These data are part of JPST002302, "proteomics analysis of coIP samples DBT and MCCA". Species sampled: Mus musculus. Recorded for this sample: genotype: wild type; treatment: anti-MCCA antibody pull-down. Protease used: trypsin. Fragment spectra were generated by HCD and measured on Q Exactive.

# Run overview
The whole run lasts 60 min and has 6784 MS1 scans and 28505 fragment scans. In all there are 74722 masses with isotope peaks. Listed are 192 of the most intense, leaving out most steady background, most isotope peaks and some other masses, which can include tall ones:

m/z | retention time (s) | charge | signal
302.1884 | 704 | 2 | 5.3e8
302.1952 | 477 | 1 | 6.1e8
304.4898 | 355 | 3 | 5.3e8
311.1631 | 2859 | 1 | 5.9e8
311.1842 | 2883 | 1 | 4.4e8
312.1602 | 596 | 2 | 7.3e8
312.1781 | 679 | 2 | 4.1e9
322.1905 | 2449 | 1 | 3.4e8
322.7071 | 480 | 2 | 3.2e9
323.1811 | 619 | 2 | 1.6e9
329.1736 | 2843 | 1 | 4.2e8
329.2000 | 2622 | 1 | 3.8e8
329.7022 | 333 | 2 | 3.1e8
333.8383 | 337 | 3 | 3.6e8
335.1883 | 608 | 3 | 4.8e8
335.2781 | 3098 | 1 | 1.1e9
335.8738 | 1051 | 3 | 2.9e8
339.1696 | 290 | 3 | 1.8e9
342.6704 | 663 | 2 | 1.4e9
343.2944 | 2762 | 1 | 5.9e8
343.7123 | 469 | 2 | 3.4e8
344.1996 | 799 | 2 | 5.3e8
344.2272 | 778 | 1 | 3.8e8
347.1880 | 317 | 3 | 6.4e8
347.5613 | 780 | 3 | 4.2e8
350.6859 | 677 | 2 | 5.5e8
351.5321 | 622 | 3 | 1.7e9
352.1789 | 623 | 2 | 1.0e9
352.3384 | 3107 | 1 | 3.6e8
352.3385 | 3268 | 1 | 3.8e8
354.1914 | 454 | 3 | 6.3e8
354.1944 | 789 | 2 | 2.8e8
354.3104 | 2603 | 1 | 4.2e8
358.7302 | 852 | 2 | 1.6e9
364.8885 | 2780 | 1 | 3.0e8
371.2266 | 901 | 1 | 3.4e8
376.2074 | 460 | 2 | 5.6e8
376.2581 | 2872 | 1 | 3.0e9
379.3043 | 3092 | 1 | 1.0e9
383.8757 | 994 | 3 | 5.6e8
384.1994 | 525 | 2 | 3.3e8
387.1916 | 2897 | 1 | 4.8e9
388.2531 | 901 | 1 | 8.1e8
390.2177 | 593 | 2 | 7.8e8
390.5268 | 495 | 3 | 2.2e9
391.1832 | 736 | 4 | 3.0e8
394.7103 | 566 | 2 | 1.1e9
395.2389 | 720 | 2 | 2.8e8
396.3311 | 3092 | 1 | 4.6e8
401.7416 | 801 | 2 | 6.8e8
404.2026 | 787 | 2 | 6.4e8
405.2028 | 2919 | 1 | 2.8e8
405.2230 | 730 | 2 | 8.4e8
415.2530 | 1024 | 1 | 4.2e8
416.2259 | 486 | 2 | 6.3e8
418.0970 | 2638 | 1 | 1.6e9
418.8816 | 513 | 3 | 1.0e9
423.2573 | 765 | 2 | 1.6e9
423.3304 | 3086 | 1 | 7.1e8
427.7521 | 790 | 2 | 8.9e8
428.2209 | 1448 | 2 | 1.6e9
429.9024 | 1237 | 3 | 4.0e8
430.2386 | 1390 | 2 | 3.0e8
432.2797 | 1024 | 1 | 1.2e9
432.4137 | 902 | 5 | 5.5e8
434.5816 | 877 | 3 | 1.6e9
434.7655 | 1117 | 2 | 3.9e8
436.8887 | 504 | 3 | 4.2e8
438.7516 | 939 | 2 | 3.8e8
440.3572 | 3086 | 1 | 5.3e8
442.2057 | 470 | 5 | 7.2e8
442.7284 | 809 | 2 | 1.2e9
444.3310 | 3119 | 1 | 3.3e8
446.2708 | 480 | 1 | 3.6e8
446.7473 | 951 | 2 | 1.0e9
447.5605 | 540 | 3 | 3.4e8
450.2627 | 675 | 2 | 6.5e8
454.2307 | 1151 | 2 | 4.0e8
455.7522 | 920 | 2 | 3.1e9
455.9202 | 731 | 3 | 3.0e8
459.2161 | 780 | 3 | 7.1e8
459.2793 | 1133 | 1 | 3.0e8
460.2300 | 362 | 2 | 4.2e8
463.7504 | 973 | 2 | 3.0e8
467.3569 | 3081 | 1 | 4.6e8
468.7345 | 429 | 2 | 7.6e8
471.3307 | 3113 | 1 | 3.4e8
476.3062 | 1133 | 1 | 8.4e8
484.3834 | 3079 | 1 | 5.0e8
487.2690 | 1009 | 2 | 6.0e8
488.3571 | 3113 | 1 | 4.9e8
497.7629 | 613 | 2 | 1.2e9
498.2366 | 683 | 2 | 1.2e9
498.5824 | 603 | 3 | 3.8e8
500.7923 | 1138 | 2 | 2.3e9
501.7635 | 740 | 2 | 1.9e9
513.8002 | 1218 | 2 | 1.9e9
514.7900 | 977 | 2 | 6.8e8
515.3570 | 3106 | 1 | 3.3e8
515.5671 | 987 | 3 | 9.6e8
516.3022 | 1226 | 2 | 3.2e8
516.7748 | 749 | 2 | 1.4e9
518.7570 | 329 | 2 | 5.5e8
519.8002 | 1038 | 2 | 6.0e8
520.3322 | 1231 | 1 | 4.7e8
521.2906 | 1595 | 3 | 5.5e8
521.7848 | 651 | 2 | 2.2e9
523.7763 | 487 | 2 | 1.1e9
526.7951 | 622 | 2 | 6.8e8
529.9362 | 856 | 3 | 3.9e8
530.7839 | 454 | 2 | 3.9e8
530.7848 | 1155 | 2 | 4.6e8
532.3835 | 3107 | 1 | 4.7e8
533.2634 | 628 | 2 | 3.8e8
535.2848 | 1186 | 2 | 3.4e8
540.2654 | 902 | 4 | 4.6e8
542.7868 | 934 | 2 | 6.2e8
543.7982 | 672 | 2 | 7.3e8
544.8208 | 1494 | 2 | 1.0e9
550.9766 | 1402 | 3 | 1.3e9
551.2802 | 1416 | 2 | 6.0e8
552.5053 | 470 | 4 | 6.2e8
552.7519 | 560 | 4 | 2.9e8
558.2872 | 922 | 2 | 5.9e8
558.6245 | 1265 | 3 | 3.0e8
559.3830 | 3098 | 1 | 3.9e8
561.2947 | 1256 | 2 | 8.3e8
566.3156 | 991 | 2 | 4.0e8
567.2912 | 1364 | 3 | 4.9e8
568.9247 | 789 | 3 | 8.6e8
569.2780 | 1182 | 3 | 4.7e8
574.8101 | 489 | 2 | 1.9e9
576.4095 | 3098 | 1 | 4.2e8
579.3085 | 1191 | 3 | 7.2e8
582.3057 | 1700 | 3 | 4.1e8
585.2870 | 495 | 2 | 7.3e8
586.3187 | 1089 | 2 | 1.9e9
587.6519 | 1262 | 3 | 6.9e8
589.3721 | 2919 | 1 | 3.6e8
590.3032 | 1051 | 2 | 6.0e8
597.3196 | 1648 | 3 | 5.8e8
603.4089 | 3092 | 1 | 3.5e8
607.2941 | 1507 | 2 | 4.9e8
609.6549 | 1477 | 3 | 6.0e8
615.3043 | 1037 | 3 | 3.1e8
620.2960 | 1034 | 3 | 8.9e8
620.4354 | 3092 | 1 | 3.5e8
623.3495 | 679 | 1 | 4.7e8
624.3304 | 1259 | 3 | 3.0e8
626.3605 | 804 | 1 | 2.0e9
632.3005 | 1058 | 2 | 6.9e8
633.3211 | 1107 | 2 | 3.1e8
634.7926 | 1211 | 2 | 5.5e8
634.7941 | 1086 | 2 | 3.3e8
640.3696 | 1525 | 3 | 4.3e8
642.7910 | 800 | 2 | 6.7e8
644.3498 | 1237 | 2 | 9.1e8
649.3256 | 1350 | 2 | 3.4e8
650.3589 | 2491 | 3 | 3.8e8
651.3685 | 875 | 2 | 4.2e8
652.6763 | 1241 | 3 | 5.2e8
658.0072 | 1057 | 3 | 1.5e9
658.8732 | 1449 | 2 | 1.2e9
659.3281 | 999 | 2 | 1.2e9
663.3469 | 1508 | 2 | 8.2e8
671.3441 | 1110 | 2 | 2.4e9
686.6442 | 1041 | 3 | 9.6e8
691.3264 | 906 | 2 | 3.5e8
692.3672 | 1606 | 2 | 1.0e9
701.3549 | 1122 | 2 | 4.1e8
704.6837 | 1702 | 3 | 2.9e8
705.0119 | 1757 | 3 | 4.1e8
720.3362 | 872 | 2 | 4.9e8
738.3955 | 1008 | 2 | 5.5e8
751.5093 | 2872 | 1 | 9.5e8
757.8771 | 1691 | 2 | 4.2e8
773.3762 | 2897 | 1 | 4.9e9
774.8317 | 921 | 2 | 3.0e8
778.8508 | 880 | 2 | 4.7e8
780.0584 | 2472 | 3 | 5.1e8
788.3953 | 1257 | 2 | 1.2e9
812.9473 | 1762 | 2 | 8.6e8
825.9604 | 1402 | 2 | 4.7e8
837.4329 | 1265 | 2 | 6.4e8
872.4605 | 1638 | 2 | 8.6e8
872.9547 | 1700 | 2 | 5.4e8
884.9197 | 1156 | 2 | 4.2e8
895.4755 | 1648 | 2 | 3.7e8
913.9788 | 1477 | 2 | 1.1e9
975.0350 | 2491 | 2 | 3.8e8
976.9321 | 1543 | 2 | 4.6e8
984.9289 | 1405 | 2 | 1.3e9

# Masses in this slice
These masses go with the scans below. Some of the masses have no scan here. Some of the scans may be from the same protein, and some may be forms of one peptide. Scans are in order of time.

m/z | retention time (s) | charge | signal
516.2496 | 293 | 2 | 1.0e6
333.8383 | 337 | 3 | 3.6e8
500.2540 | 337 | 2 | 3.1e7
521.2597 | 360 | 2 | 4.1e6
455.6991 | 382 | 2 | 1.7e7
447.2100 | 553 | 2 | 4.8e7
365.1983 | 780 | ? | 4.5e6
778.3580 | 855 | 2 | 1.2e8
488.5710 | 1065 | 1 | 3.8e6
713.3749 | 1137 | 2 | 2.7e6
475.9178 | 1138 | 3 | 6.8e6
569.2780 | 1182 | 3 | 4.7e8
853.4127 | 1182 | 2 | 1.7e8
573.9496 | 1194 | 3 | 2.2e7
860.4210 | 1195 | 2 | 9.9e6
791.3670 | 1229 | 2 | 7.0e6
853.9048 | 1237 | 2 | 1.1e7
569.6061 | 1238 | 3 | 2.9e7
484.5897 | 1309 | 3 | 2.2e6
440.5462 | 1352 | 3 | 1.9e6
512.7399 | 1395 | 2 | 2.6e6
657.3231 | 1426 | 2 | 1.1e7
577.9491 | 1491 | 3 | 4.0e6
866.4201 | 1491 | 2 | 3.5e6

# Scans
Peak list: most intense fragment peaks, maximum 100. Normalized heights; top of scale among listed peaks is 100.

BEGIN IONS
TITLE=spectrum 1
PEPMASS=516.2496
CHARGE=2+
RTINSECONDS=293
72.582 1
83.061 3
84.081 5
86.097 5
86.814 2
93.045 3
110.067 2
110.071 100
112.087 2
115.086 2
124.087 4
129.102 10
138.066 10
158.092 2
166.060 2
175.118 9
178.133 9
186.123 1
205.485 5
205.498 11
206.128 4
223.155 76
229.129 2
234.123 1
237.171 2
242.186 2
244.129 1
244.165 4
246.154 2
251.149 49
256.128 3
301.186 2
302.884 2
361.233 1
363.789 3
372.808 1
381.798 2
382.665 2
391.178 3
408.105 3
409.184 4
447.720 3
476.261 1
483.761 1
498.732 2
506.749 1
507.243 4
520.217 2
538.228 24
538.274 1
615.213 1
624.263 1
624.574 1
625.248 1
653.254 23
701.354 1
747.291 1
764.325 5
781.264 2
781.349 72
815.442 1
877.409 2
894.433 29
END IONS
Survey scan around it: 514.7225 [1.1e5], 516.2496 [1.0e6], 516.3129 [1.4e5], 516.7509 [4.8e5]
Suggested sequence: HLKDEM(+31.99)AR - 90%
From: Desmin (Des, P31001)
Assigned peaks: 84.081 = imm. K-NH3 | 86.097 = imm. L/I | 110.071 = imm. H | 112.087 = imm. R-NH3 | 158.092 = y1-NH3 | 175.118 = y1 | 223.155 = a2 | 229.129 = y2-NH3 | 242.186 = LK internal | 244.129 = KD internal | 246.154 = y2 | 251.149 = b2 | 361.233 = b3-H2O | 382.665 = y6-NH3++ | 391.178 = y6++ | 408.105 = DEM(+31.99) internal | 409.184 = y3 | 447.720 = y7++ | 476.261 = b4-H2O | 507.243 = precursor-H2O++ | 520.217 = y4-H2O | 538.228 = y4 | 653.254 = y5 | 764.325 = y6-NH3 | 781.349 = y6 | 877.409 = y7-NH3 | 894.433 = y7

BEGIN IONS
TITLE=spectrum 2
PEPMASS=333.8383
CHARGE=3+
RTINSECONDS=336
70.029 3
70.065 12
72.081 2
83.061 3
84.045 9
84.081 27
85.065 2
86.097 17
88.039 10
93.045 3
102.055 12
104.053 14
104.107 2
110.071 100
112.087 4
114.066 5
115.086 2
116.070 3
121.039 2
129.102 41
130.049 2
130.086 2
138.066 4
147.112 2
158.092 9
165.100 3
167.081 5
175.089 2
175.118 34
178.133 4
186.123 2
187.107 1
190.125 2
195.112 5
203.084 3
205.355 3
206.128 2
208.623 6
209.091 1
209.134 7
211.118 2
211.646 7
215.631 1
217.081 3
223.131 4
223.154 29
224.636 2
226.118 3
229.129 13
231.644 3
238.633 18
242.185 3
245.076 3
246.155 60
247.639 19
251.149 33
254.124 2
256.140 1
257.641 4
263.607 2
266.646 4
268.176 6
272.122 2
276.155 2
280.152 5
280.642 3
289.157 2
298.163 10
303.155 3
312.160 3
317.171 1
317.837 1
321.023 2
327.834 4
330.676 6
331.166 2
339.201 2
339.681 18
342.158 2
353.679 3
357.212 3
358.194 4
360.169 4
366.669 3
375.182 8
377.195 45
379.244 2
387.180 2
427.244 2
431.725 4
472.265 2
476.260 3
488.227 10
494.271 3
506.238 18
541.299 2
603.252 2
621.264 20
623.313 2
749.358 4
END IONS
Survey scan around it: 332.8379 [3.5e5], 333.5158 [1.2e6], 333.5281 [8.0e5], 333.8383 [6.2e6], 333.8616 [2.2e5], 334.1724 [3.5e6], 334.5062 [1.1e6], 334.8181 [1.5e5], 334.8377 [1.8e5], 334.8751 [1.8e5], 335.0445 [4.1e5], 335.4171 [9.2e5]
Relative to scan 1, this peptide measures about 31.99 Da lighter. Shared peaks include that scan's b2, y1 and y2. Moved by the same mass, divided by the ion's charge: that scan's y3 to 377.195, y4 to 506.238, y5 to 621.264, y6 to 749.358, y6++ to 375.182.
Suggested sequence: HLKDEMAR - 99%
From: Desmin (Des, P31001)
Assigned peaks: 84.045 = imm. E-H2O | 84.081 = imm. K-NH3 | 86.097 = imm. L/I | 88.039 = imm. D | 102.055 = imm. E | 104.053 = imm. M | 110.071 = imm. H | 112.087 = imm. R-NH3 | 158.092 = y1-NH3 | 175.089 = MA-CO internal | 175.118 = y1 | 190.125 = b3++ | 203.084 = MA internal | 217.081 = DE-CO internal | 223.154 = a2 | 229.129 = y2-NH3 | 238.633 = b4-H2O++ | 242.185 = LK internal | 245.076 = DE internal | 246.155 = y2 | 247.639 = b4++ | 251.149 = b2 | 303.155 = b5-H2O++ | 312.160 = b5++ | 327.834 = precursor-H2O+++ | 357.212 = LKD internal | 360.169 = y3-NH3 | 366.669 = y6-NH3++ | 375.182 = y6++ | 377.195 = y3 | 379.244 = b3 | 431.725 = y7++ | 476.260 = b4-H2O | 488.227 = y4-H2O | 494.271 = b4 | 506.238 = y4 | 603.252 = y5-H2O | 621.264 = y5 | 623.313 = b5 | 749.358 = y6

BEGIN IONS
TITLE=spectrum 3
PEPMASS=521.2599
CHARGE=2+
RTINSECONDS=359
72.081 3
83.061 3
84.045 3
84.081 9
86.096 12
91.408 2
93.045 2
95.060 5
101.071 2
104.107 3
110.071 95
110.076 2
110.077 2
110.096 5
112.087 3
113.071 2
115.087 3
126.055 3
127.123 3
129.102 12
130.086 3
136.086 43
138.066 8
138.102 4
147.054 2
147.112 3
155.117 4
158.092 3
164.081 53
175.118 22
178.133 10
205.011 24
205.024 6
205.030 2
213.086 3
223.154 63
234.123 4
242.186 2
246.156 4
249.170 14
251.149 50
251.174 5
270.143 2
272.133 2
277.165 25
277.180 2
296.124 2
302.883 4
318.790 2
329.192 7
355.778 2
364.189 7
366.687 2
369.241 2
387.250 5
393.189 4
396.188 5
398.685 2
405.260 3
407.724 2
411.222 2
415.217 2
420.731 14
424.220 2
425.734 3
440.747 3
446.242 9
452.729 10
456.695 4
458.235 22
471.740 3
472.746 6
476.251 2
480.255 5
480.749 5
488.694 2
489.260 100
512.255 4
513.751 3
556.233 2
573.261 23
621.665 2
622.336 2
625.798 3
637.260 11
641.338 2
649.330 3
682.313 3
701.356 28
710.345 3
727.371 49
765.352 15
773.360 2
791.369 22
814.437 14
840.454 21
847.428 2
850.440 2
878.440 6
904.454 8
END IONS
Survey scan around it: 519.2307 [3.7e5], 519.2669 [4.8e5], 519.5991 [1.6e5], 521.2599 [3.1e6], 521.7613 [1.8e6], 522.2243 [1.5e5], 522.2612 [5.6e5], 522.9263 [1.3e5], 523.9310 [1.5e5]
Suggested sequence: no reliable match

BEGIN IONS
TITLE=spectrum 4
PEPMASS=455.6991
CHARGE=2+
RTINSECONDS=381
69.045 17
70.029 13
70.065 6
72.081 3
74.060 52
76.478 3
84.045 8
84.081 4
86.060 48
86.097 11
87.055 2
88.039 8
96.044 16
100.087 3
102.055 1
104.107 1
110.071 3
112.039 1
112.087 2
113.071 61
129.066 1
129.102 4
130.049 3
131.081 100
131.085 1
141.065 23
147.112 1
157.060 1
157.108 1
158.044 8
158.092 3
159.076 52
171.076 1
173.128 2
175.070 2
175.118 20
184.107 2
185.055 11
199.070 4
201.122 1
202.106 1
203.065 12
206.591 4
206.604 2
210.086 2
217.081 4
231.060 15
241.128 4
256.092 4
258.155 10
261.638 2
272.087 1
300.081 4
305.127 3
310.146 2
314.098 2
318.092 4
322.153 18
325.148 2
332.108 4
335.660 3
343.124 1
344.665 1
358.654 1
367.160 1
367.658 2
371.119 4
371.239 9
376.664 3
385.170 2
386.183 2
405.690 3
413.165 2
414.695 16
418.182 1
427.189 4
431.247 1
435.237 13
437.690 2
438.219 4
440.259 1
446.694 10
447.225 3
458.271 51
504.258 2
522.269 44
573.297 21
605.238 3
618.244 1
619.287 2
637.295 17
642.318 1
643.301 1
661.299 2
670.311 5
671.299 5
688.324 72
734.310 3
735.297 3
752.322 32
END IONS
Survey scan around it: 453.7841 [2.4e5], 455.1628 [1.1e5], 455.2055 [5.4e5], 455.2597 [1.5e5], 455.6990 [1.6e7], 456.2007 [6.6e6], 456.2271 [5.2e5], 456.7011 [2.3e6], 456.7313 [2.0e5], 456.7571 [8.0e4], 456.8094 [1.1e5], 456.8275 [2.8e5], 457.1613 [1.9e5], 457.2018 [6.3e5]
Suggested sequence: GTN(+0.98)DSLM(+15.99)R - 99%
From: Desmin (Des, P31001)
Assigned peaks: 74.060 = imm. T | 86.097 = imm. L/I | 88.039 = imm. D | 112.087 = imm. R-NH3 | 131.081 = a2 | 141.065 = b2-H2O | 157.108 = y1-H2O | 158.092 = y1-NH3 | 159.076 = b2 | 175.118 = y1 | 256.092 = b3-H2O | 258.155 = y2-CH4SO | 261.638 = y4++ | 300.081 = N(+0.98)DS-H2O internal | 305.127 = y2-NH3 | 310.146 = y5-H2O++ | 314.098 = TN(+0.98)D-H2O internal | 318.092 = N(+0.98)DS internal | 322.153 = y2 | 332.108 = TN(+0.98)D internal | 344.665 = y6-CH4SO++ | 367.658 = y6-H2O++ | 371.119 = b4-H2O | 371.239 = y3-CH4SO | 376.664 = y6++ | 418.182 = y7-H2O++ | 427.189 = y7++ | 435.237 = y3 | 446.694 = precursor-H2O++ | 458.271 = y4-CH4SO | 504.258 = y4-H2O | 522.269 = y4 | 573.297 = y5-CH4SO | 619.287 = y5-H2O | 637.295 = y5 | 688.324 = y6-CH4SO | 734.310 = y6-H2O | 735.297 = y6-NH3 | 752.322 = y6

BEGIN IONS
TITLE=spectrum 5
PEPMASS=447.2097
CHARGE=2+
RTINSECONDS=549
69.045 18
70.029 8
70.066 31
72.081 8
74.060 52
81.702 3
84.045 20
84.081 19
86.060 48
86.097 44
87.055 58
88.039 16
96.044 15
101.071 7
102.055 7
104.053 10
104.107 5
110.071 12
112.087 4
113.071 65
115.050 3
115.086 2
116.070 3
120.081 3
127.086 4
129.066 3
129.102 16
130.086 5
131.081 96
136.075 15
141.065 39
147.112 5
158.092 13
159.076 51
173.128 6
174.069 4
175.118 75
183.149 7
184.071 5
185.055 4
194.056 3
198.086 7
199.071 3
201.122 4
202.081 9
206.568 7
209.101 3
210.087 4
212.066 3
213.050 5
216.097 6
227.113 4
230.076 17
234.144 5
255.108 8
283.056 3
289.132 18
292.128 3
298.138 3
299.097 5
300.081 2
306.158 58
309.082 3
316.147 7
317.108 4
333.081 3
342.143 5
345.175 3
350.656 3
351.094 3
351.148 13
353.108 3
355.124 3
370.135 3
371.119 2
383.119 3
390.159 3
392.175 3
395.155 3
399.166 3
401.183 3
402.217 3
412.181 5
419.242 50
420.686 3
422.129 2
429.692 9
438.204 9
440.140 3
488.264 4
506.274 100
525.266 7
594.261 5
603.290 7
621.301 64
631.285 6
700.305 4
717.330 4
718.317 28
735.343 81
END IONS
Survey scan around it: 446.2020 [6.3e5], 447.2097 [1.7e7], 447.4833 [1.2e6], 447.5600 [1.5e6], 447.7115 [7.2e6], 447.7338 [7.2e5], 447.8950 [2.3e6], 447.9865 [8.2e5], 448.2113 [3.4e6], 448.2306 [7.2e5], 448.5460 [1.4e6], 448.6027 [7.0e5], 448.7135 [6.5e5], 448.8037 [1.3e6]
Compared with scan 4, the neutral mass is about 16.98 Da lighter. Recurring here: scan 4's b2 and y1. Moved by the same mass: that scan's y6 to 735.343.
Suggested sequence: GTNDSLMR - 99%
From: Desmin (Des, P31001)
Assigned peaks: 74.060 = imm. T | 86.097 = imm. L/I | 87.055 = imm. N | 88.039 = imm. D | 104.053 = imm. M | 112.087 = imm. R-NH3 | 131.081 = a2 | 141.065 = b2-H2O | 158.092 = y1-NH3 | 159.076 = b2 | 173.128 = SL-CO internal | 175.118 = y1 | 198.086 = TN-H2O internal | 201.122 = SL internal | 202.081 = ND-CO internal | 216.097 = TN internal | 230.076 = ND internal | 255.108 = b3-H2O | 289.132 = y2-NH3 | 298.138 = DSL-H2O internal | 299.097 = NDS-H2O internal | 306.158 = y2 | 316.147 = DSL internal | 317.108 = NDS internal | 370.135 = b4-H2O | 371.119 = b4-NH3 | 402.217 = y3-NH3 | 419.242 = y3 | 438.204 = precursor-H2O++ | 488.264 = y4-H2O | 506.274 = y4 | 603.290 = y5-H2O | 621.301 = y5 | 717.330 = y6-H2O | 718.317 = y6-NH3 | 735.343 = y6

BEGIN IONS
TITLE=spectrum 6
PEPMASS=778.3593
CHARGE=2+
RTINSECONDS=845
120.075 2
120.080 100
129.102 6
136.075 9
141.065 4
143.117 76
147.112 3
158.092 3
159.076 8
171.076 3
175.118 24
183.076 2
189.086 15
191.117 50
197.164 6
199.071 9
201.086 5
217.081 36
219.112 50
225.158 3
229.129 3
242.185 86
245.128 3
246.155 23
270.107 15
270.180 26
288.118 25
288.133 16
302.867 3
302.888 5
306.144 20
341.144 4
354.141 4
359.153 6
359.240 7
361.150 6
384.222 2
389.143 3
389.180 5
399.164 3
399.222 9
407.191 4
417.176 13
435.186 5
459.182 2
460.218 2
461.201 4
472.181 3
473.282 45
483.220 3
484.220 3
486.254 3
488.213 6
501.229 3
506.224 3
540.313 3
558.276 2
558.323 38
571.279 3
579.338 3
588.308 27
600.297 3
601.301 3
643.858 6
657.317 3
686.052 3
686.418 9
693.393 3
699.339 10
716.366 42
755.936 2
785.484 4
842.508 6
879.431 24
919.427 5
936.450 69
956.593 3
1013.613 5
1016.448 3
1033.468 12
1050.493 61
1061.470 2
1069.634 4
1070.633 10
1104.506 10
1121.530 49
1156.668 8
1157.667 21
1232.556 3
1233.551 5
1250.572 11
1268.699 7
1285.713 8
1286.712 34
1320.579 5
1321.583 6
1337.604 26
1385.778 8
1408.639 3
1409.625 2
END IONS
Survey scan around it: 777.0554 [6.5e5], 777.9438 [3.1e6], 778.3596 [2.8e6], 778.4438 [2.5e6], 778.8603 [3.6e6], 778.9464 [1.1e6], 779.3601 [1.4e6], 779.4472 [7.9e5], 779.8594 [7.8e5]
Suggested sequence: FASEANGYQDNIAR - 99%
From: Desmin (Des, P31001)
Assigned peaks: 120.080 = imm. F | 136.075 = imm. Y | 141.065 = AS-H2O internal | 158.092 = y1-NH3 | 159.076 = AS internal | 175.118 = y1 | 183.076 = EA-H2O internal | 189.086 = SE-CO internal | 191.117 = a2 | 199.071 = SE-H2O internal | 201.086 = EA internal | 217.081 = SE internal | 219.112 = b2 | 229.129 = y2-NH3 | 246.155 = y2 | 270.107 = ASE-H2O internal | 288.118 = ASE internal | 288.133 = b3-H2O | 306.144 = b3 | 359.153 = ASEA internal | 359.240 = y3 | 407.191 = a4 | 417.176 = b4-H2O | 435.186 = b4 | 460.218 = y8-NH3++ | 473.282 = y4 | 488.213 = b5-H2O | 506.224 = b5 | 571.279 = y5-NH3 | 588.308 = y5 | 699.339 = y6-NH3 | 716.366 = y6 | 879.431 = y7 | 919.427 = y8-NH3 | 936.450 = y8 | 1033.468 = y9-NH3 | 1050.493 = y9 | 1104.506 = y10-NH3 | 1121.530 = y10 | 1232.556 = y11-H2O | 1233.551 = y11-NH3 | 1250.572 = y11 | 1320.579 = y12-NH3 | 1321.583 = y12-NH3 M+1 | 1337.604 = y12 | 1408.639 = y13

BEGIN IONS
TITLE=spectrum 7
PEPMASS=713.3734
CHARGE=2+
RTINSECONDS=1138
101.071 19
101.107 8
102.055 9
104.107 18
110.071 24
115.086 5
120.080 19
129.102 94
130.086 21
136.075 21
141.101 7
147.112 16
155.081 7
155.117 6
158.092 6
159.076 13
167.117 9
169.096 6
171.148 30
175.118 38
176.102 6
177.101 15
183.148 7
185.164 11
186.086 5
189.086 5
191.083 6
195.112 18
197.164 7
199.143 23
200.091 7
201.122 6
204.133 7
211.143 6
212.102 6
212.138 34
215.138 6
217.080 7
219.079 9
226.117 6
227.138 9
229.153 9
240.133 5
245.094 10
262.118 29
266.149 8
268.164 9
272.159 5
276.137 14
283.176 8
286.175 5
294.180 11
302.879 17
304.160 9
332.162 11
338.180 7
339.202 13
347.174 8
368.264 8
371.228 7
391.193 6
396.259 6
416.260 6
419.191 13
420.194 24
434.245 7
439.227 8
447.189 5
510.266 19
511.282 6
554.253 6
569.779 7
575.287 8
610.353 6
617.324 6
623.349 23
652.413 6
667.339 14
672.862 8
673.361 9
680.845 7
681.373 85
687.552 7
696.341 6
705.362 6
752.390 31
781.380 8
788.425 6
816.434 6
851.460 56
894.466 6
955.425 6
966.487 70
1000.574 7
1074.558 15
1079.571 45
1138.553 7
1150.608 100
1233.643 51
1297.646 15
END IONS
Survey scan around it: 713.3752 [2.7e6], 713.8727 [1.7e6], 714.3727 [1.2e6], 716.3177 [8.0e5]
Suggested sequence: KM(+15.99)ALDVEIATYR - 99%
From: Desmin (Des, P31001)
Assigned peaks: 101.107 = a1 | 102.055 = imm. E | 136.075 = imm. Y | 158.092 = y1-NH3 | 175.118 = y1 | 212.138 = b2-CH4SO | 268.164 = IAT-H2O internal | 276.137 = b2 | 283.176 = b3-CH4SO | 286.175 = IAT internal | 332.162 = M(+15.99)AL internal | 338.180 = y2 | 347.174 = b3 | 396.259 = b4-CH4SO | 439.227 = y3 | 447.189 = M(+15.99)ALD internal | 510.266 = y4 | 575.287 = b5 | 610.353 = b6-CH4SO | 623.349 = y5 | 681.373 = precursor-CH4SO++ | 752.390 = y6 | 851.460 = y7 | 966.487 = y8 | 1079.571 = y9 | 1150.608 = y10 | 1233.643 = y11-CH4SO | 1297.646 = y11

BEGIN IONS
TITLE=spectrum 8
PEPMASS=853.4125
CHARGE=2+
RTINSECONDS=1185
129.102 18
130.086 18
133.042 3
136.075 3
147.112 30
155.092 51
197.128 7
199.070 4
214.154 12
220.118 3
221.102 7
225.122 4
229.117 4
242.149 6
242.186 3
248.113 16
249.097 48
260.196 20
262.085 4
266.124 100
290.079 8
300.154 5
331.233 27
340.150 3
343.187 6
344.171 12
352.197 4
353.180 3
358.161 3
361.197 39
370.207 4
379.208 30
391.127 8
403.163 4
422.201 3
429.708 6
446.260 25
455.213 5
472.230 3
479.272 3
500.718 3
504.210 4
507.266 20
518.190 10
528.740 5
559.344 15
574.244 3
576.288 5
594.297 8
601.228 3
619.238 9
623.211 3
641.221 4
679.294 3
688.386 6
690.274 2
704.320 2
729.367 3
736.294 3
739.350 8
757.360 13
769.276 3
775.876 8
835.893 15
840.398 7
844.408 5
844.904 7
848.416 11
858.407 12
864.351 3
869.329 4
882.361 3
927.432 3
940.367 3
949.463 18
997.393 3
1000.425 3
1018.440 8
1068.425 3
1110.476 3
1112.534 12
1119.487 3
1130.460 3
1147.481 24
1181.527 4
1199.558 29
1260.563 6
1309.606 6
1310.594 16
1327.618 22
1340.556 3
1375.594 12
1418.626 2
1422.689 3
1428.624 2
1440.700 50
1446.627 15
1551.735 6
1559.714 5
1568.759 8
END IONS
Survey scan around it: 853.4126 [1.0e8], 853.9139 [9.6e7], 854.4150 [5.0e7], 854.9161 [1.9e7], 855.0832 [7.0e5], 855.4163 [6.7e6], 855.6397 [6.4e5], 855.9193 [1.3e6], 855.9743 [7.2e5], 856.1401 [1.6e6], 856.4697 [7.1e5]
Suggested sequence: HQIQSYTC(+57.02)EIDALK - 99%
From: Desmin (Des, P31001)
Assigned peaks: 129.102 = y1-H2O | 130.086 = y1-NH3 | 133.042 = imm. C(cam) | 136.075 = imm. Y | 147.112 = y1 | 214.154 = QI-CO internal | 229.117 = ID internal | 242.149 = QI internal | 242.186 = y2-H2O | 248.113 = b2-H2O | 249.097 = b2-NH3 | 260.196 = y2 | 262.085 = TC(+57.02) internal | 266.124 = b2 | 290.079 = C(+57.02)E internal | 300.154 = IDA internal | 331.233 = y3 | 340.150 = EID-H2O internal | 358.161 = EID internal | 361.197 = b3-H2O | 370.207 = QIQ internal | 379.208 = b3 | 391.127 = TC(+57.02)E internal | 403.163 = C(+57.02)EI internal | 429.708 = b7++ | 446.260 = y4 | 479.272 = a4 | 500.718 = b8-H2O++ | 504.210 = TC(+57.02)EI internal | 507.266 = b4 | 518.190 = C(+57.02)EID internal | 559.344 = y5 | 574.244 = b9++ | 576.288 = b5-H2O | 594.297 = b5 | 679.294 = b11-H2O++ | 688.386 = y6 | 729.367 = a6 | 739.350 = b6-H2O | 757.360 = b6 | 775.876 = y13-H2O++ | 840.398 = b7-H2O | 844.408 = precursor-H2O++ | 844.904 = precursor-NH3++ | 848.416 = y7 | 858.407 = b7 | 949.463 = y8 | 1000.425 = b8-H2O | 1018.440 = b8 | 1112.534 = y9 | 1119.487 = a9 | 1130.460 = b9-NH3 | 1147.481 = b9 | 1199.558 = y10 | 1260.563 = b10 | 1309.606 = y11-H2O | 1310.594 = y11-NH3 | 1327.618 = y11 | 1375.594 = b11 | 1418.626 = a12 | 1422.689 = y12-H2O | 1428.624 = b12-H2O | 1440.700 = y12 | 1446.627 = b12 | 1551.735 = y13-NH3 | 1559.714 = b13 | 1568.759 = y13

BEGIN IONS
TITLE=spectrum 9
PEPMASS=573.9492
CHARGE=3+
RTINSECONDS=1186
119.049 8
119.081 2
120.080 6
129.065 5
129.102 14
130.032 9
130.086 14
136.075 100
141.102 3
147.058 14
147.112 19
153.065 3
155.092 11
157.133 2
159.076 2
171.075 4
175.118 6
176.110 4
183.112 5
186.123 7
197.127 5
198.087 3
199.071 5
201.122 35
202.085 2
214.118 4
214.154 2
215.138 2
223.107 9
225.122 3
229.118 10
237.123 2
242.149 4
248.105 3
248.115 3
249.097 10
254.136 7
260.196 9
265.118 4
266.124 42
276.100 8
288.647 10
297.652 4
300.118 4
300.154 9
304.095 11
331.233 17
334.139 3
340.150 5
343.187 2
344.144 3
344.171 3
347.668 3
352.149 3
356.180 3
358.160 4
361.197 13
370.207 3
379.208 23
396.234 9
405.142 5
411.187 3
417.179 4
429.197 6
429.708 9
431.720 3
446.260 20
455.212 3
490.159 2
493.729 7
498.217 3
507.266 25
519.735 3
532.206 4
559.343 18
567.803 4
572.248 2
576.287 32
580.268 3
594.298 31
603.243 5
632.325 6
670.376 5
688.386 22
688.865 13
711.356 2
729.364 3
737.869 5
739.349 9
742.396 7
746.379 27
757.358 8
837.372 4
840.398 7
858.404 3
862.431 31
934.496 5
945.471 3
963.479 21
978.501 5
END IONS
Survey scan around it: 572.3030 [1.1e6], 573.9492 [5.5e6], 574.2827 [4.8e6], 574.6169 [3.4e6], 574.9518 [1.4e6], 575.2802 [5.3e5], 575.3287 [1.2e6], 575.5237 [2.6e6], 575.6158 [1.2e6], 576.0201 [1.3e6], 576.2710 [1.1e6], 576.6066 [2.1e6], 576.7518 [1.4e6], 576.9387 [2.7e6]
Relative to scan 8, this peptide measures about 14.02 Da heavier. Recurring here: scan 8's b7, b7++, y1, y2, y3, y4, y5 and y6. Shifted by that mass: that scan's y7 to 862.431, y8 to 963.479.
Suggested sequence: HQIQSYTC(+71.04)EIDALK - 90%
From: Desmin (Des, P31001)
Assigned peaks: 129.102 = y1-H2O | 130.086 = y1-NH3 | 136.075 = imm. Y | 147.112 = y1 | 201.122 = ID-CO internal | 214.154 = QI-CO internal | 229.118 = ID internal | 237.123 = YT-CO internal | 242.149 = QI internal | 248.105 = TC(+71.04)-CO internal | 248.115 = b2-H2O | 249.097 = b2-NH3 | 254.136 = b4++ | 260.196 = y2 | 265.118 = YT internal | 266.124 = b2 | 276.100 = TC(+71.04) internal | 288.647 = b5-H2O++ | 297.652 = b5++ | 300.154 = IDA internal | 304.095 = C(+71.04)E internal | 331.233 = y3 | 334.139 = SYT-H2O internal | 340.150 = EID-H2O internal | 352.149 = SYT internal | 358.160 = EID internal | 361.197 = b3-H2O | 370.207 = QIQ internal | 379.208 = b3 | 405.142 = TC(+71.04)E internal | 417.179 = C(+71.04)EI internal | 429.197 = EIDA internal | 429.708 = b7++ | 431.720 = y7++ | 446.260 = y4 | 507.266 = b4 | 532.206 = C(+71.04)EID internal | 559.343 = y5 | 572.248 = b9-H2O++ | 576.287 = b5-H2O | 594.298 = b5 | 670.376 = y6-H2O | 688.386 = y6 | 729.364 = a6 | 739.349 = b6-H2O | 757.358 = b6 | 840.398 = b7-H2O | 858.404 = b7 | 862.431 = y7 | 945.471 = y8-H2O | 963.479 = y8

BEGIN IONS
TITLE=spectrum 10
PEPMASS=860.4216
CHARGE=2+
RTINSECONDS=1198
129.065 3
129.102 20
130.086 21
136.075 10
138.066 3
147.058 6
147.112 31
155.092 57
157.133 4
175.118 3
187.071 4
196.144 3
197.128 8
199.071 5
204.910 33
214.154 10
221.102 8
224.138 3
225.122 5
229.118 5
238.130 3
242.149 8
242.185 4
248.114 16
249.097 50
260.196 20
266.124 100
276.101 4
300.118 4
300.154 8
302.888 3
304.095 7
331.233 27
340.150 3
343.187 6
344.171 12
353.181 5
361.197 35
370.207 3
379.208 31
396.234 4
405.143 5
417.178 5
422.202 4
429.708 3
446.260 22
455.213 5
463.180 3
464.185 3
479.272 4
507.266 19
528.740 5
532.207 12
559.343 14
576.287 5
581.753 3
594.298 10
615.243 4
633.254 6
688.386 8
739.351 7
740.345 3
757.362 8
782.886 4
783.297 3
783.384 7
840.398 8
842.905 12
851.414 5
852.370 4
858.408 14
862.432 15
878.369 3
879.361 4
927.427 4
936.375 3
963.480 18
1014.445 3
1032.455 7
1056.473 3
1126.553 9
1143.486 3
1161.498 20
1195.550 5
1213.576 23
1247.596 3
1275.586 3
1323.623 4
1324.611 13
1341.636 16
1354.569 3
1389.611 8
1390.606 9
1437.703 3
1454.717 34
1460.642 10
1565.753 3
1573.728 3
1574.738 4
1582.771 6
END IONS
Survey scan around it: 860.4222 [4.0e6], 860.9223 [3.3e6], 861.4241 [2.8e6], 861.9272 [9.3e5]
The same neutral mass as scan 9, in a different charge state and at about the same time. Recurring here: that scan's y1, y2, y3, y4, y5, y6, y7 and y8.
Suggested sequence: HQIQSYTC(+71.04)EIDALK - 90%
From: Desmin (Des, P31001)
Assigned peaks: 129.102 = y1-H2O | 130.086 = y1-NH3 | 136.075 = imm. Y | 147.112 = y1 | 187.071 = DA internal | 214.154 = QI-CO internal | 229.118 = ID internal | 238.130 = a2 | 242.149 = QI internal | 242.185 = y2-H2O | 248.114 = b2-H2O | 249.097 = b2-NH3 | 260.196 = y2 | 266.124 = b2 | 276.101 = TC(+71.04) internal | 300.154 = IDA internal | 304.095 = C(+71.04)E internal | 331.233 = y3 | 361.197 = b3-H2O | 370.207 = QIQ internal | 379.208 = b3 | 405.143 = TC(+71.04)E internal | 417.178 = C(+71.04)EI internal | 429.708 = b7++ | 446.260 = y4 | 479.272 = a4 | 507.266 = b4 | 532.207 = C(+71.04)EID internal | 559.343 = y5 | 576.287 = b5-H2O | 594.298 = b5 | 688.386 = y6 | 739.351 = b6-H2O | 757.362 = b6 | 782.886 = y13-H2O++ | 783.384 = y13-NH3++ | 840.398 = b7-H2O | 851.414 = precursor-H2O++ | 858.408 = b7 | 862.432 = y7 | 963.480 = y8 | 1014.445 = b8-H2O | 1032.455 = b8 | 1126.553 = y9 | 1143.486 = b9-H2O | 1161.498 = b9 | 1213.576 = y10 | 1323.623 = y11-H2O | 1324.611 = y11-NH3 | 1341.636 = y11 | 1389.611 = b11 | 1390.606 = b11 M+1 | 1454.717 = y12 | 1460.642 = b12 | 1565.753 = y13-NH3 | 1573.728 = b13 | 1574.738 = b13 M+1 | 1582.771 = y13

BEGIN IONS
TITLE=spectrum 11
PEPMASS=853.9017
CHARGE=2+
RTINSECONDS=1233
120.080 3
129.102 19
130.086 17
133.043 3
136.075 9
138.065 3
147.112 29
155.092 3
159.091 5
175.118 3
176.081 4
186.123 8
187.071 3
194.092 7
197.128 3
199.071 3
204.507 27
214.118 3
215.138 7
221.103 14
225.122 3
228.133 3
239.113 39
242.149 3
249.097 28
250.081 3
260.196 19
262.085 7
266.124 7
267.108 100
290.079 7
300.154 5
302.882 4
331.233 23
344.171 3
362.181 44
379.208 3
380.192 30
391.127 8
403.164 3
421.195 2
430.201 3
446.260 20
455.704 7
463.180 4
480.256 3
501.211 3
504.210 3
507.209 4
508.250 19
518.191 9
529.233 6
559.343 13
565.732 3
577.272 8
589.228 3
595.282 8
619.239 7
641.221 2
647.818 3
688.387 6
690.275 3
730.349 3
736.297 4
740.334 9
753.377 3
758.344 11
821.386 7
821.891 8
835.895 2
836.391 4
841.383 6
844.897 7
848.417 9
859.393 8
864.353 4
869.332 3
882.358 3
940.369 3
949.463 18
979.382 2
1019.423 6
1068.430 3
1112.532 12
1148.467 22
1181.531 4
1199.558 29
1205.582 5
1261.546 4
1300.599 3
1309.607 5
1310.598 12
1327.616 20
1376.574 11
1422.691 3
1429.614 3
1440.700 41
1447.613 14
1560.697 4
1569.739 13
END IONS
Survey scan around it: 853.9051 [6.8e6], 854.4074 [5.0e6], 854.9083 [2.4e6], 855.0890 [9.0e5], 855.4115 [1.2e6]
Relative to scan 8, the neutral mass is about 0.98 Da heavier. The peaks in common include scan 8's y5, y6, y7, y8, y9, y10, y11 and y12. Moved by the same mass: scan 8's b2 to 267.108, b3 to 380.192, b4 to 508.250, b5 to 595.282, b6 to 758.344.
Suggested sequence: HQ(+0.98)IQSYTC(+57.02)EIDALK - 98%
From: Desmin (Des, P31001)
Assigned peaks: 129.102 = y1-H2O | 130.086 = y1-NH3 | 133.043 = imm. C(cam) | 136.075 = imm. Y | 147.112 = y1 | 187.071 = DA internal | 239.113 = a2 | 242.149 = IQ internal | 249.097 = b2-H2O | 250.081 = b2-NH3 | 260.196 = y2 | 262.085 = TC(+57.02) internal | 267.108 = b2 | 290.079 = C(+57.02)E internal | 300.154 = IDA internal | 331.233 = y3 | 362.181 = b3-H2O | 380.192 = b3 | 391.127 = TC(+57.02)E internal | 403.164 = C(+57.02)EI internal | 421.195 = b7-H2O++ | 430.201 = b7++ | 446.260 = y4 | 480.256 = a4 | 501.211 = b8-H2O++ | 504.210 = TC(+57.02)EI internal | 508.250 = b4 | 518.191 = C(+57.02)EID internal | 559.343 = y5 | 565.732 = b9-H2O++ | 577.272 = b5-H2O | 595.282 = b5 | 688.387 = y6 | 730.349 = a6 | 740.334 = b6-H2O | 758.344 = b6 | 841.383 = b7-H2O | 844.897 = precursor-H2O++ | 848.417 = y7 | 859.393 = b7 | 949.463 = y8 | 1019.423 = b8 | 1112.532 = y9 | 1148.467 = b9 | 1199.558 = y10 | 1261.546 = b10 | 1309.607 = y11-H2O | 1310.598 = y11-NH3 | 1327.616 = y11 | 1376.574 = b11 | 1422.691 = y12-H2O | 1429.614 = b12-H2O | 1440.700 = y12 | 1447.613 = b12 | 1560.697 = b13 | 1569.739 = y13

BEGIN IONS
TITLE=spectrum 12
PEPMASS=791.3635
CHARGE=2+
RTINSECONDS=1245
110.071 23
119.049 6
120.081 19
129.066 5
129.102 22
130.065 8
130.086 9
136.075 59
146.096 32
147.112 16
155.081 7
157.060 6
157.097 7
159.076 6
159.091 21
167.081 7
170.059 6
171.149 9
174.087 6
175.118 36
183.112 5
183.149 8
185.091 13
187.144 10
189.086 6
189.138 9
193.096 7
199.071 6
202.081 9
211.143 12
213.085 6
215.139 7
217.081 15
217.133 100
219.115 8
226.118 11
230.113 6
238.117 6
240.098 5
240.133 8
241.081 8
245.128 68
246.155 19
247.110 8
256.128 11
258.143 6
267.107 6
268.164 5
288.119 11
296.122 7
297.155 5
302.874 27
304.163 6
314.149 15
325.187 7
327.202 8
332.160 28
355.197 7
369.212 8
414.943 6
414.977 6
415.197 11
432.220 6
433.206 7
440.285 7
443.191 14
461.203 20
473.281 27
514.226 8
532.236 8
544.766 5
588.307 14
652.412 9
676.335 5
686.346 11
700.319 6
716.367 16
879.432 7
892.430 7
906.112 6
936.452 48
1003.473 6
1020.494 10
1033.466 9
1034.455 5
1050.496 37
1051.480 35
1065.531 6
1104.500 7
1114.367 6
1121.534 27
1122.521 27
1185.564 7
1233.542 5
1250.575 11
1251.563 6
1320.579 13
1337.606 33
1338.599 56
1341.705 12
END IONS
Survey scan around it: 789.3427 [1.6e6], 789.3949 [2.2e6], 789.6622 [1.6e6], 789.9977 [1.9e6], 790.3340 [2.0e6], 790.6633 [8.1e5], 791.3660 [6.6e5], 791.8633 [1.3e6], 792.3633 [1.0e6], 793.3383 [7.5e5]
Compared with scan 6, the neutral mass is about 26.01 Da heavier. Shared peaks include scan 6's y5, y6, y7, y8, y9, y10, y11 and y12. Shifted by that mass: that scan's b2 to 245.128, b3 to 332.160, b4 to 461.203, b5 to 532.236.
Suggested sequence: (+26.02)-FASEANGYQDNIAR - 80%
From: Desmin (Des, P31001), if the peptide is right
Assigned peaks: 120.081 = imm. F | 136.075 = imm. Y | 146.096 = a1 | 159.076 = AS internal | 175.118 = y1 | 189.086 = SE-CO internal | 199.071 = SE-H2O internal | 217.081 = SE internal | 217.133 = a2 | 245.128 = b2 | 246.155 = y2 | 288.119 = ASE internal | 304.163 = a3 | 314.149 = b3-H2O | 332.160 = b3 | 433.206 = a4 | 443.191 = b4-H2O | 461.203 = b4 | 473.281 = y4 | 514.226 = b5-H2O | 532.236 = b5 | 588.307 = y5 | 716.367 = y6 | 879.432 = y7 | 936.452 = y8 | 1033.466 = y9-NH3 | 1050.496 = y9 | 1104.500 = y10-NH3 | 1121.534 = y10 | 1233.542 = y11-NH3 | 1250.575 = y11 | 1320.579 = y12-NH3 | 1337.606 = y12

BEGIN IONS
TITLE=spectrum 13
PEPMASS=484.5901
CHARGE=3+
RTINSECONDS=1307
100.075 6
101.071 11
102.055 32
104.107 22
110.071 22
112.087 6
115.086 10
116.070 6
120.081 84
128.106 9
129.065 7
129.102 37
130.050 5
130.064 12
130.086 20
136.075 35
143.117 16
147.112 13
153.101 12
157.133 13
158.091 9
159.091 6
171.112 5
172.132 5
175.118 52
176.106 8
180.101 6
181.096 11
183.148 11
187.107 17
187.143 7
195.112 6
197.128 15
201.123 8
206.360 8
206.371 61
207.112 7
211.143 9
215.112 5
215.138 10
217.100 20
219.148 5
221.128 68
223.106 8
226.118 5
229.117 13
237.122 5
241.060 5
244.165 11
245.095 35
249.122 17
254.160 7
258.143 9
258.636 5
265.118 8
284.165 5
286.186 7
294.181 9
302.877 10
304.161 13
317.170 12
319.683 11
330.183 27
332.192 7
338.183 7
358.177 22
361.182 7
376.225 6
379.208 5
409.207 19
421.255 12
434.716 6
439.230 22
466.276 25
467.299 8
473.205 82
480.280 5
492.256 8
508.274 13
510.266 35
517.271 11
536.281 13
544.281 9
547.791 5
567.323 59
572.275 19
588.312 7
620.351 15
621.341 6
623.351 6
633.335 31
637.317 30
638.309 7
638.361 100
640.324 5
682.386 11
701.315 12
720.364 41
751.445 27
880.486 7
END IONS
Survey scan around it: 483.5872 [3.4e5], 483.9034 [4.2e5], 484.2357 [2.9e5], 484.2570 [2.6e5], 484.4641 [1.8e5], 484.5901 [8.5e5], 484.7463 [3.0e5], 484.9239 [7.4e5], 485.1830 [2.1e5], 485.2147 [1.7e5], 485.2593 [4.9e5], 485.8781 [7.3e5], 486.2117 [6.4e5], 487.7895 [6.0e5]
Suggested sequence: (+42.01)-MALDVEIATYRK - 85%
From: Desmin (Des, P31001)
Assigned peaks: 102.055 = imm. E | 112.087 = imm. R-NH3 | 129.102 = y1-H2O | 130.086 = y1-NH3 | 136.075 = imm. Y | 147.112 = y1 | 217.100 = a2 | 245.095 = b2 | 284.165 = y4++ | 286.186 = y2-NH3 | 319.683 = y5++ | 330.183 = a3 | 358.177 = b3 | 376.225 = y6++ | 466.276 = y3 | 473.205 = b4 | 492.256 = ATYR internal | 544.281 = a5 | 547.791 = y9++ | 567.323 = y4 | 572.275 = b5 | 620.351 = y5-H2O | 638.361 = y5 | 701.315 = b6 | 751.445 = y6 | 880.486 = y7

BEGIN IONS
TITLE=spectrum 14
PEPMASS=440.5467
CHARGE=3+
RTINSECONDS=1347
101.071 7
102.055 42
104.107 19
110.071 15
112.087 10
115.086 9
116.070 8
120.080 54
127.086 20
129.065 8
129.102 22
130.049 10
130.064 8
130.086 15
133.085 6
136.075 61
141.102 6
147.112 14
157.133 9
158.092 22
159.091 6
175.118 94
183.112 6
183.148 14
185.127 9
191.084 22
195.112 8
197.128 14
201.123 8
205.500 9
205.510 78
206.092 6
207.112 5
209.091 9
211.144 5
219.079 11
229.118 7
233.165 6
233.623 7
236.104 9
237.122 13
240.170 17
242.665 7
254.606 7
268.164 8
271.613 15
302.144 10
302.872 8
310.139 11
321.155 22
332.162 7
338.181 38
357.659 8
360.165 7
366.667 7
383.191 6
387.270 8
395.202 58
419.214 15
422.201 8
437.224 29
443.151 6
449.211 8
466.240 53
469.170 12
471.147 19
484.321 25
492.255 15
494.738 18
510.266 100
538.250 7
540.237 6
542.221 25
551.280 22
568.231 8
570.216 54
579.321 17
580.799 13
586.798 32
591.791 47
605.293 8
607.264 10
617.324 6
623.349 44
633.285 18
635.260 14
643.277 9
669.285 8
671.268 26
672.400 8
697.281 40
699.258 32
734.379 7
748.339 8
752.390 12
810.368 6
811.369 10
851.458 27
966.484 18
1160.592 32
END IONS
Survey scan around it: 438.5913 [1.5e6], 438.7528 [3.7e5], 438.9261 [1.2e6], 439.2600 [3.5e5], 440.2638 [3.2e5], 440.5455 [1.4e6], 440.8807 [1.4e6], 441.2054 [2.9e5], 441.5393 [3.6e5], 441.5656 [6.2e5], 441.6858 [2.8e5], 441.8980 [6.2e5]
Relative to scan 7, the neutral mass is about 106.11 Da lighter. Shared peaks include scan 7's y1, y2, y4, y5, y6 and y7. Moved by the same mass: scan 7's b5 to 469.170 (b4 here).
Suggested sequence: M(+15.99)ALDVEIATYR and a sodium ion in place of a proton (+21.982 Da), position not fixed by the fragments - 90%
From: Desmin (Des, P31001)
Assigned peaks: 102.055 = imm. E | 112.087 = imm. R-NH3 | 136.075 = imm. Y | 158.092 = y1-NH3 | 175.118 = y1 | 191.084 = a2 | 219.079 = b2 | 268.164 = b3-CH4SO | 321.155 = y2-NH3 | 332.162 = b3 | 338.181 = y2 | 419.214 = precursor-CH4SO+++ | 422.201 = y3-NH3 | 469.170 = b4 | 492.255 = y4-H2O | 494.738 = y8++ | 510.266 = y4 | 551.280 = y9++ | 586.798 = y10++ | 623.349 = y5 | 633.285 = b6-CH4SO | 669.285 = a6 | 697.281 = b6 | 734.379 = y6-H2O | 752.390 = y6 | 810.368 = b7 | 851.458 = y7

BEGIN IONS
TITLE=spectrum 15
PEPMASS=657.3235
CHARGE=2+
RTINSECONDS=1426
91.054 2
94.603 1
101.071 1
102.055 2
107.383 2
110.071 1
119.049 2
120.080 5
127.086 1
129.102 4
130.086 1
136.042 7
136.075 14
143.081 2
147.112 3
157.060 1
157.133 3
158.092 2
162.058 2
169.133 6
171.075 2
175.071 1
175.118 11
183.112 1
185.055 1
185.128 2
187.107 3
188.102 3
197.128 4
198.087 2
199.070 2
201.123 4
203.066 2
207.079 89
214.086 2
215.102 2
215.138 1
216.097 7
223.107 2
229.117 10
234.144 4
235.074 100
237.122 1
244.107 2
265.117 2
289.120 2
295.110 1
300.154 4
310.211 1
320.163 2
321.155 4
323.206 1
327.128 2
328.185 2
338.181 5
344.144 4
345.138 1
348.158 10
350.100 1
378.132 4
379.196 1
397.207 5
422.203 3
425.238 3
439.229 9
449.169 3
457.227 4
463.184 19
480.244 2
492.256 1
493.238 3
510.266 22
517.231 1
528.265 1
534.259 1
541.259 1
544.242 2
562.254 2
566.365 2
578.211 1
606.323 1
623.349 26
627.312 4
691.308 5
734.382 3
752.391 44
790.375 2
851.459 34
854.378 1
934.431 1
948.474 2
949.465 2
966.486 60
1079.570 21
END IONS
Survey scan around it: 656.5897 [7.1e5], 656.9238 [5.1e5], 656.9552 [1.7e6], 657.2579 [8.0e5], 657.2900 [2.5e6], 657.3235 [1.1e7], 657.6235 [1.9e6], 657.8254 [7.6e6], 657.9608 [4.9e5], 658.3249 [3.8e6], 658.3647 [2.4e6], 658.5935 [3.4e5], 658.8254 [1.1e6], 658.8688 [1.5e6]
Relative to scan 14, this peptide measures about 5.99 Da lighter. Recurring here: scan 14's y1, y2, y4, y5, y6 and y7. Shifted by that mass: scan 14's b4 to 463.184.
Suggested sequence: M(+31.99)ALDVEIATYR - 80%
From: Desmin (Des, P31001), if the peptide is right
Assigned peaks: 102.055 = imm. E | 136.042 = a1 | 136.075 = imm. Y | 157.133 = AL-CO internal | 158.092 = y1-NH3 | 175.118 = y1 | 185.128 = AL internal | 187.107 = DV-CO internal | 201.123 = LD-CO internal | 207.079 = a2 | 215.102 = DV internal | 229.117 = LD internal | 235.074 = b2 | 237.122 = TY-CO internal | 265.117 = TY internal | 300.154 = ALD internal | 320.163 = a3 | 321.155 = y2-NH3 | 328.185 = LDV internal | 338.181 = y2 | 344.144 = DVE internal | 348.158 = b3 | 422.203 = y3-NH3 | 439.229 = y3 | 457.227 = LDVE internal | 463.184 = b4 | 492.256 = y4-H2O | 493.238 = y4-NH3 | 510.266 = y4 | 534.259 = a5 | 544.242 = b5-H2O | 562.254 = b5 | 606.323 = y5-NH3 | 623.349 = y5 | 734.382 = y6-H2O | 752.391 = y6 | 851.459 = y7 | 948.474 = y8-H2O | 949.465 = y8-NH3 | 966.486 = y8 | 1079.570 = y9

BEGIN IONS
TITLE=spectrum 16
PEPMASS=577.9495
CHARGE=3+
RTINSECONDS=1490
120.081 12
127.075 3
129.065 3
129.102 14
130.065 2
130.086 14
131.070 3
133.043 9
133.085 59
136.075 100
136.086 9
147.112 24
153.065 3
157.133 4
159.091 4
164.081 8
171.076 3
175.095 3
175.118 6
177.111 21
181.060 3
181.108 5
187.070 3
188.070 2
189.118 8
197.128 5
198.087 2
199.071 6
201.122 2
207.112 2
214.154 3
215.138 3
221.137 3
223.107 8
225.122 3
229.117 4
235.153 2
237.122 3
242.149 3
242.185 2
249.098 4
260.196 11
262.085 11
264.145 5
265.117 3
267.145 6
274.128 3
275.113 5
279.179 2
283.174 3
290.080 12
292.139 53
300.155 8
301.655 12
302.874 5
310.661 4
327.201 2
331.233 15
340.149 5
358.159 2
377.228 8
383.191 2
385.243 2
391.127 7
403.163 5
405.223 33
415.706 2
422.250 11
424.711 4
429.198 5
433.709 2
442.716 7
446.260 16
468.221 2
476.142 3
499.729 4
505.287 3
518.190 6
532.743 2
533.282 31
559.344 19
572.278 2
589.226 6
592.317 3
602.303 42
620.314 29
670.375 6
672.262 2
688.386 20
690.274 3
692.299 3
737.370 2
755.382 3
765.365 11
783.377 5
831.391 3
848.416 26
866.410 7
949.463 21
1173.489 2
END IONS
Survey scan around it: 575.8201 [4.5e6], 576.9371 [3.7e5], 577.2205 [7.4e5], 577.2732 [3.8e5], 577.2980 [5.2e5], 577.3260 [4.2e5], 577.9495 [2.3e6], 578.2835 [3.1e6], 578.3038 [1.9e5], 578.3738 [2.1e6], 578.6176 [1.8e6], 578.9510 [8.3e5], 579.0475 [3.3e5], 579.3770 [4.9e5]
Compared with scan 8, the neutral mass is about 26.02 Da heavier. Shared peaks include that scan's y1, y2, y3, y4, y5, y6, y7 and y8. Moved by the same mass: that scan's b2 to 292.139, b3 to 405.223, b4 to 533.282, b5 to 620.314, b6 to 783.377.
Suggested sequence: (+26.02)-HQIQSYTC(+57.02)EIDALK - 85%
From: Desmin (Des, P31001)
Assigned peaks: 129.102 = y1-H2O | 130.086 = y1-NH3 | 133.043 = imm. C(cam) | 136.075 = imm. Y | 136.086 = a1 | 147.112 = y1 | 164.081 = b1 | 187.070 = DA internal | 201.122 = ID-CO internal | 214.154 = QI-CO internal | 229.117 = ID internal | 237.122 = YT-CO internal | 242.149 = QI internal | 242.185 = y2-H2O | 260.196 = y2 | 262.085 = TC(+57.02) internal | 264.145 = a2 | 265.117 = YT internal | 267.145 = b4++ | 274.128 = b2-H2O | 275.113 = b2-NH3 | 290.080 = C(+57.02)E internal | 292.139 = b2 | 300.155 = IDA internal | 301.655 = b5-H2O++ | 310.661 = b5++ | 331.233 = y3 | 340.149 = EID-H2O internal | 358.159 = EID internal | 377.228 = a3 | 383.191 = b6-H2O++ | 391.127 = TC(+57.02)E internal | 403.163 = C(+57.02)EI internal | 405.223 = b3 | 415.706 = y7-H2O++ | 424.711 = y7++ | 429.198 = EIDA internal | 433.709 = b7-H2O++ | 442.716 = b7++ | 446.260 = y4 | 505.287 = a4 | 518.190 = C(+57.02)EID internal | 533.282 = b4 | 559.344 = y5 | 572.278 = precursor-NH3+++ | 592.317 = a5 | 602.303 = b5-H2O | 620.314 = b5 | 670.375 = y6-H2O | 688.386 = y6 | 692.299 = b11-H2O++ | 755.382 = a6 | 765.365 = b6-H2O | 783.377 = b6 | 831.391 = y7-NH3 | 848.416 = y7 | 866.410 = b7-H2O | 949.463 = y8 | 1173.489 = b9

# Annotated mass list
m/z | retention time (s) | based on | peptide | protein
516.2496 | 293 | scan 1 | HLKDEM(+31.99)AR | Des
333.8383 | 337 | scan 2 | HLKDEMAR | Des
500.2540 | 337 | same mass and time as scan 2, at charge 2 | HLKDEMAR | Des
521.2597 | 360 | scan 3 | no label | -
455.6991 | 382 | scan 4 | GTN(+0.98)DSLM(+15.99)R | Des
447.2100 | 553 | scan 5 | GTNDSLMR | Des
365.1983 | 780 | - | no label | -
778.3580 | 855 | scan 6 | FASEANGYQDNIAR | Des
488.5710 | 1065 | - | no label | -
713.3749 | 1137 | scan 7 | KM(+15.99)ALDVEIATYR | Des
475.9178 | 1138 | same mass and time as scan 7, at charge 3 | KM(+15.99)ALDVEIATYR | Des
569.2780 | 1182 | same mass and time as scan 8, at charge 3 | HQIQSYTC(+57.02)EIDALK | Des
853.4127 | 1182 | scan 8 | HQIQSYTC(+57.02)EIDALK | Des
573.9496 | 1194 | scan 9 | HQIQSYTC(+71.04)EIDALK | Des
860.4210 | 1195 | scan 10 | HQIQSYTC(+71.04)EIDALK | Des
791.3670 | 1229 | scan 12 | (+26.02)-FASEANGYQDNIAR (uncertain) | Des, if the peptide is right
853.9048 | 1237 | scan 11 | HQ(+0.98)IQSYTC(+57.02)EIDALK | Des
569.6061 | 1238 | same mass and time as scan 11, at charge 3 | HQ(+0.98)IQSYTC(+57.02)EIDALK | Des
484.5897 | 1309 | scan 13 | (+42.01)-MALDVEIATYRK | Des
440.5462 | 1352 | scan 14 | M(+15.99)ALDVEIATYR with a sodium ion in place of a proton (+21.982 Da); the site is not settled | Des
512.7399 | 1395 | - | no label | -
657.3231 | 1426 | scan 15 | M(+31.99)ALDVEIATYR (uncertain) | Des, if the peptide is right
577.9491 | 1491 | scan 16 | (+26.02)-HQIQSYTC(+57.02)EIDALK | Des
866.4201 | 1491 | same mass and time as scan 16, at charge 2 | (+26.02)-HQIQSYTC(+57.02)EIDALK | Des

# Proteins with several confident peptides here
- Scans 1, 2, 4, 5, 6, 7, 8, 9, 10, 11, 13, 14 and 16: 7 peptides of Desmin (Des, P31001). These scans cover residues 325-346, 355-368, 375-382 and 394-406 of its 469 residues. Scans 12 and 15 may belong here too.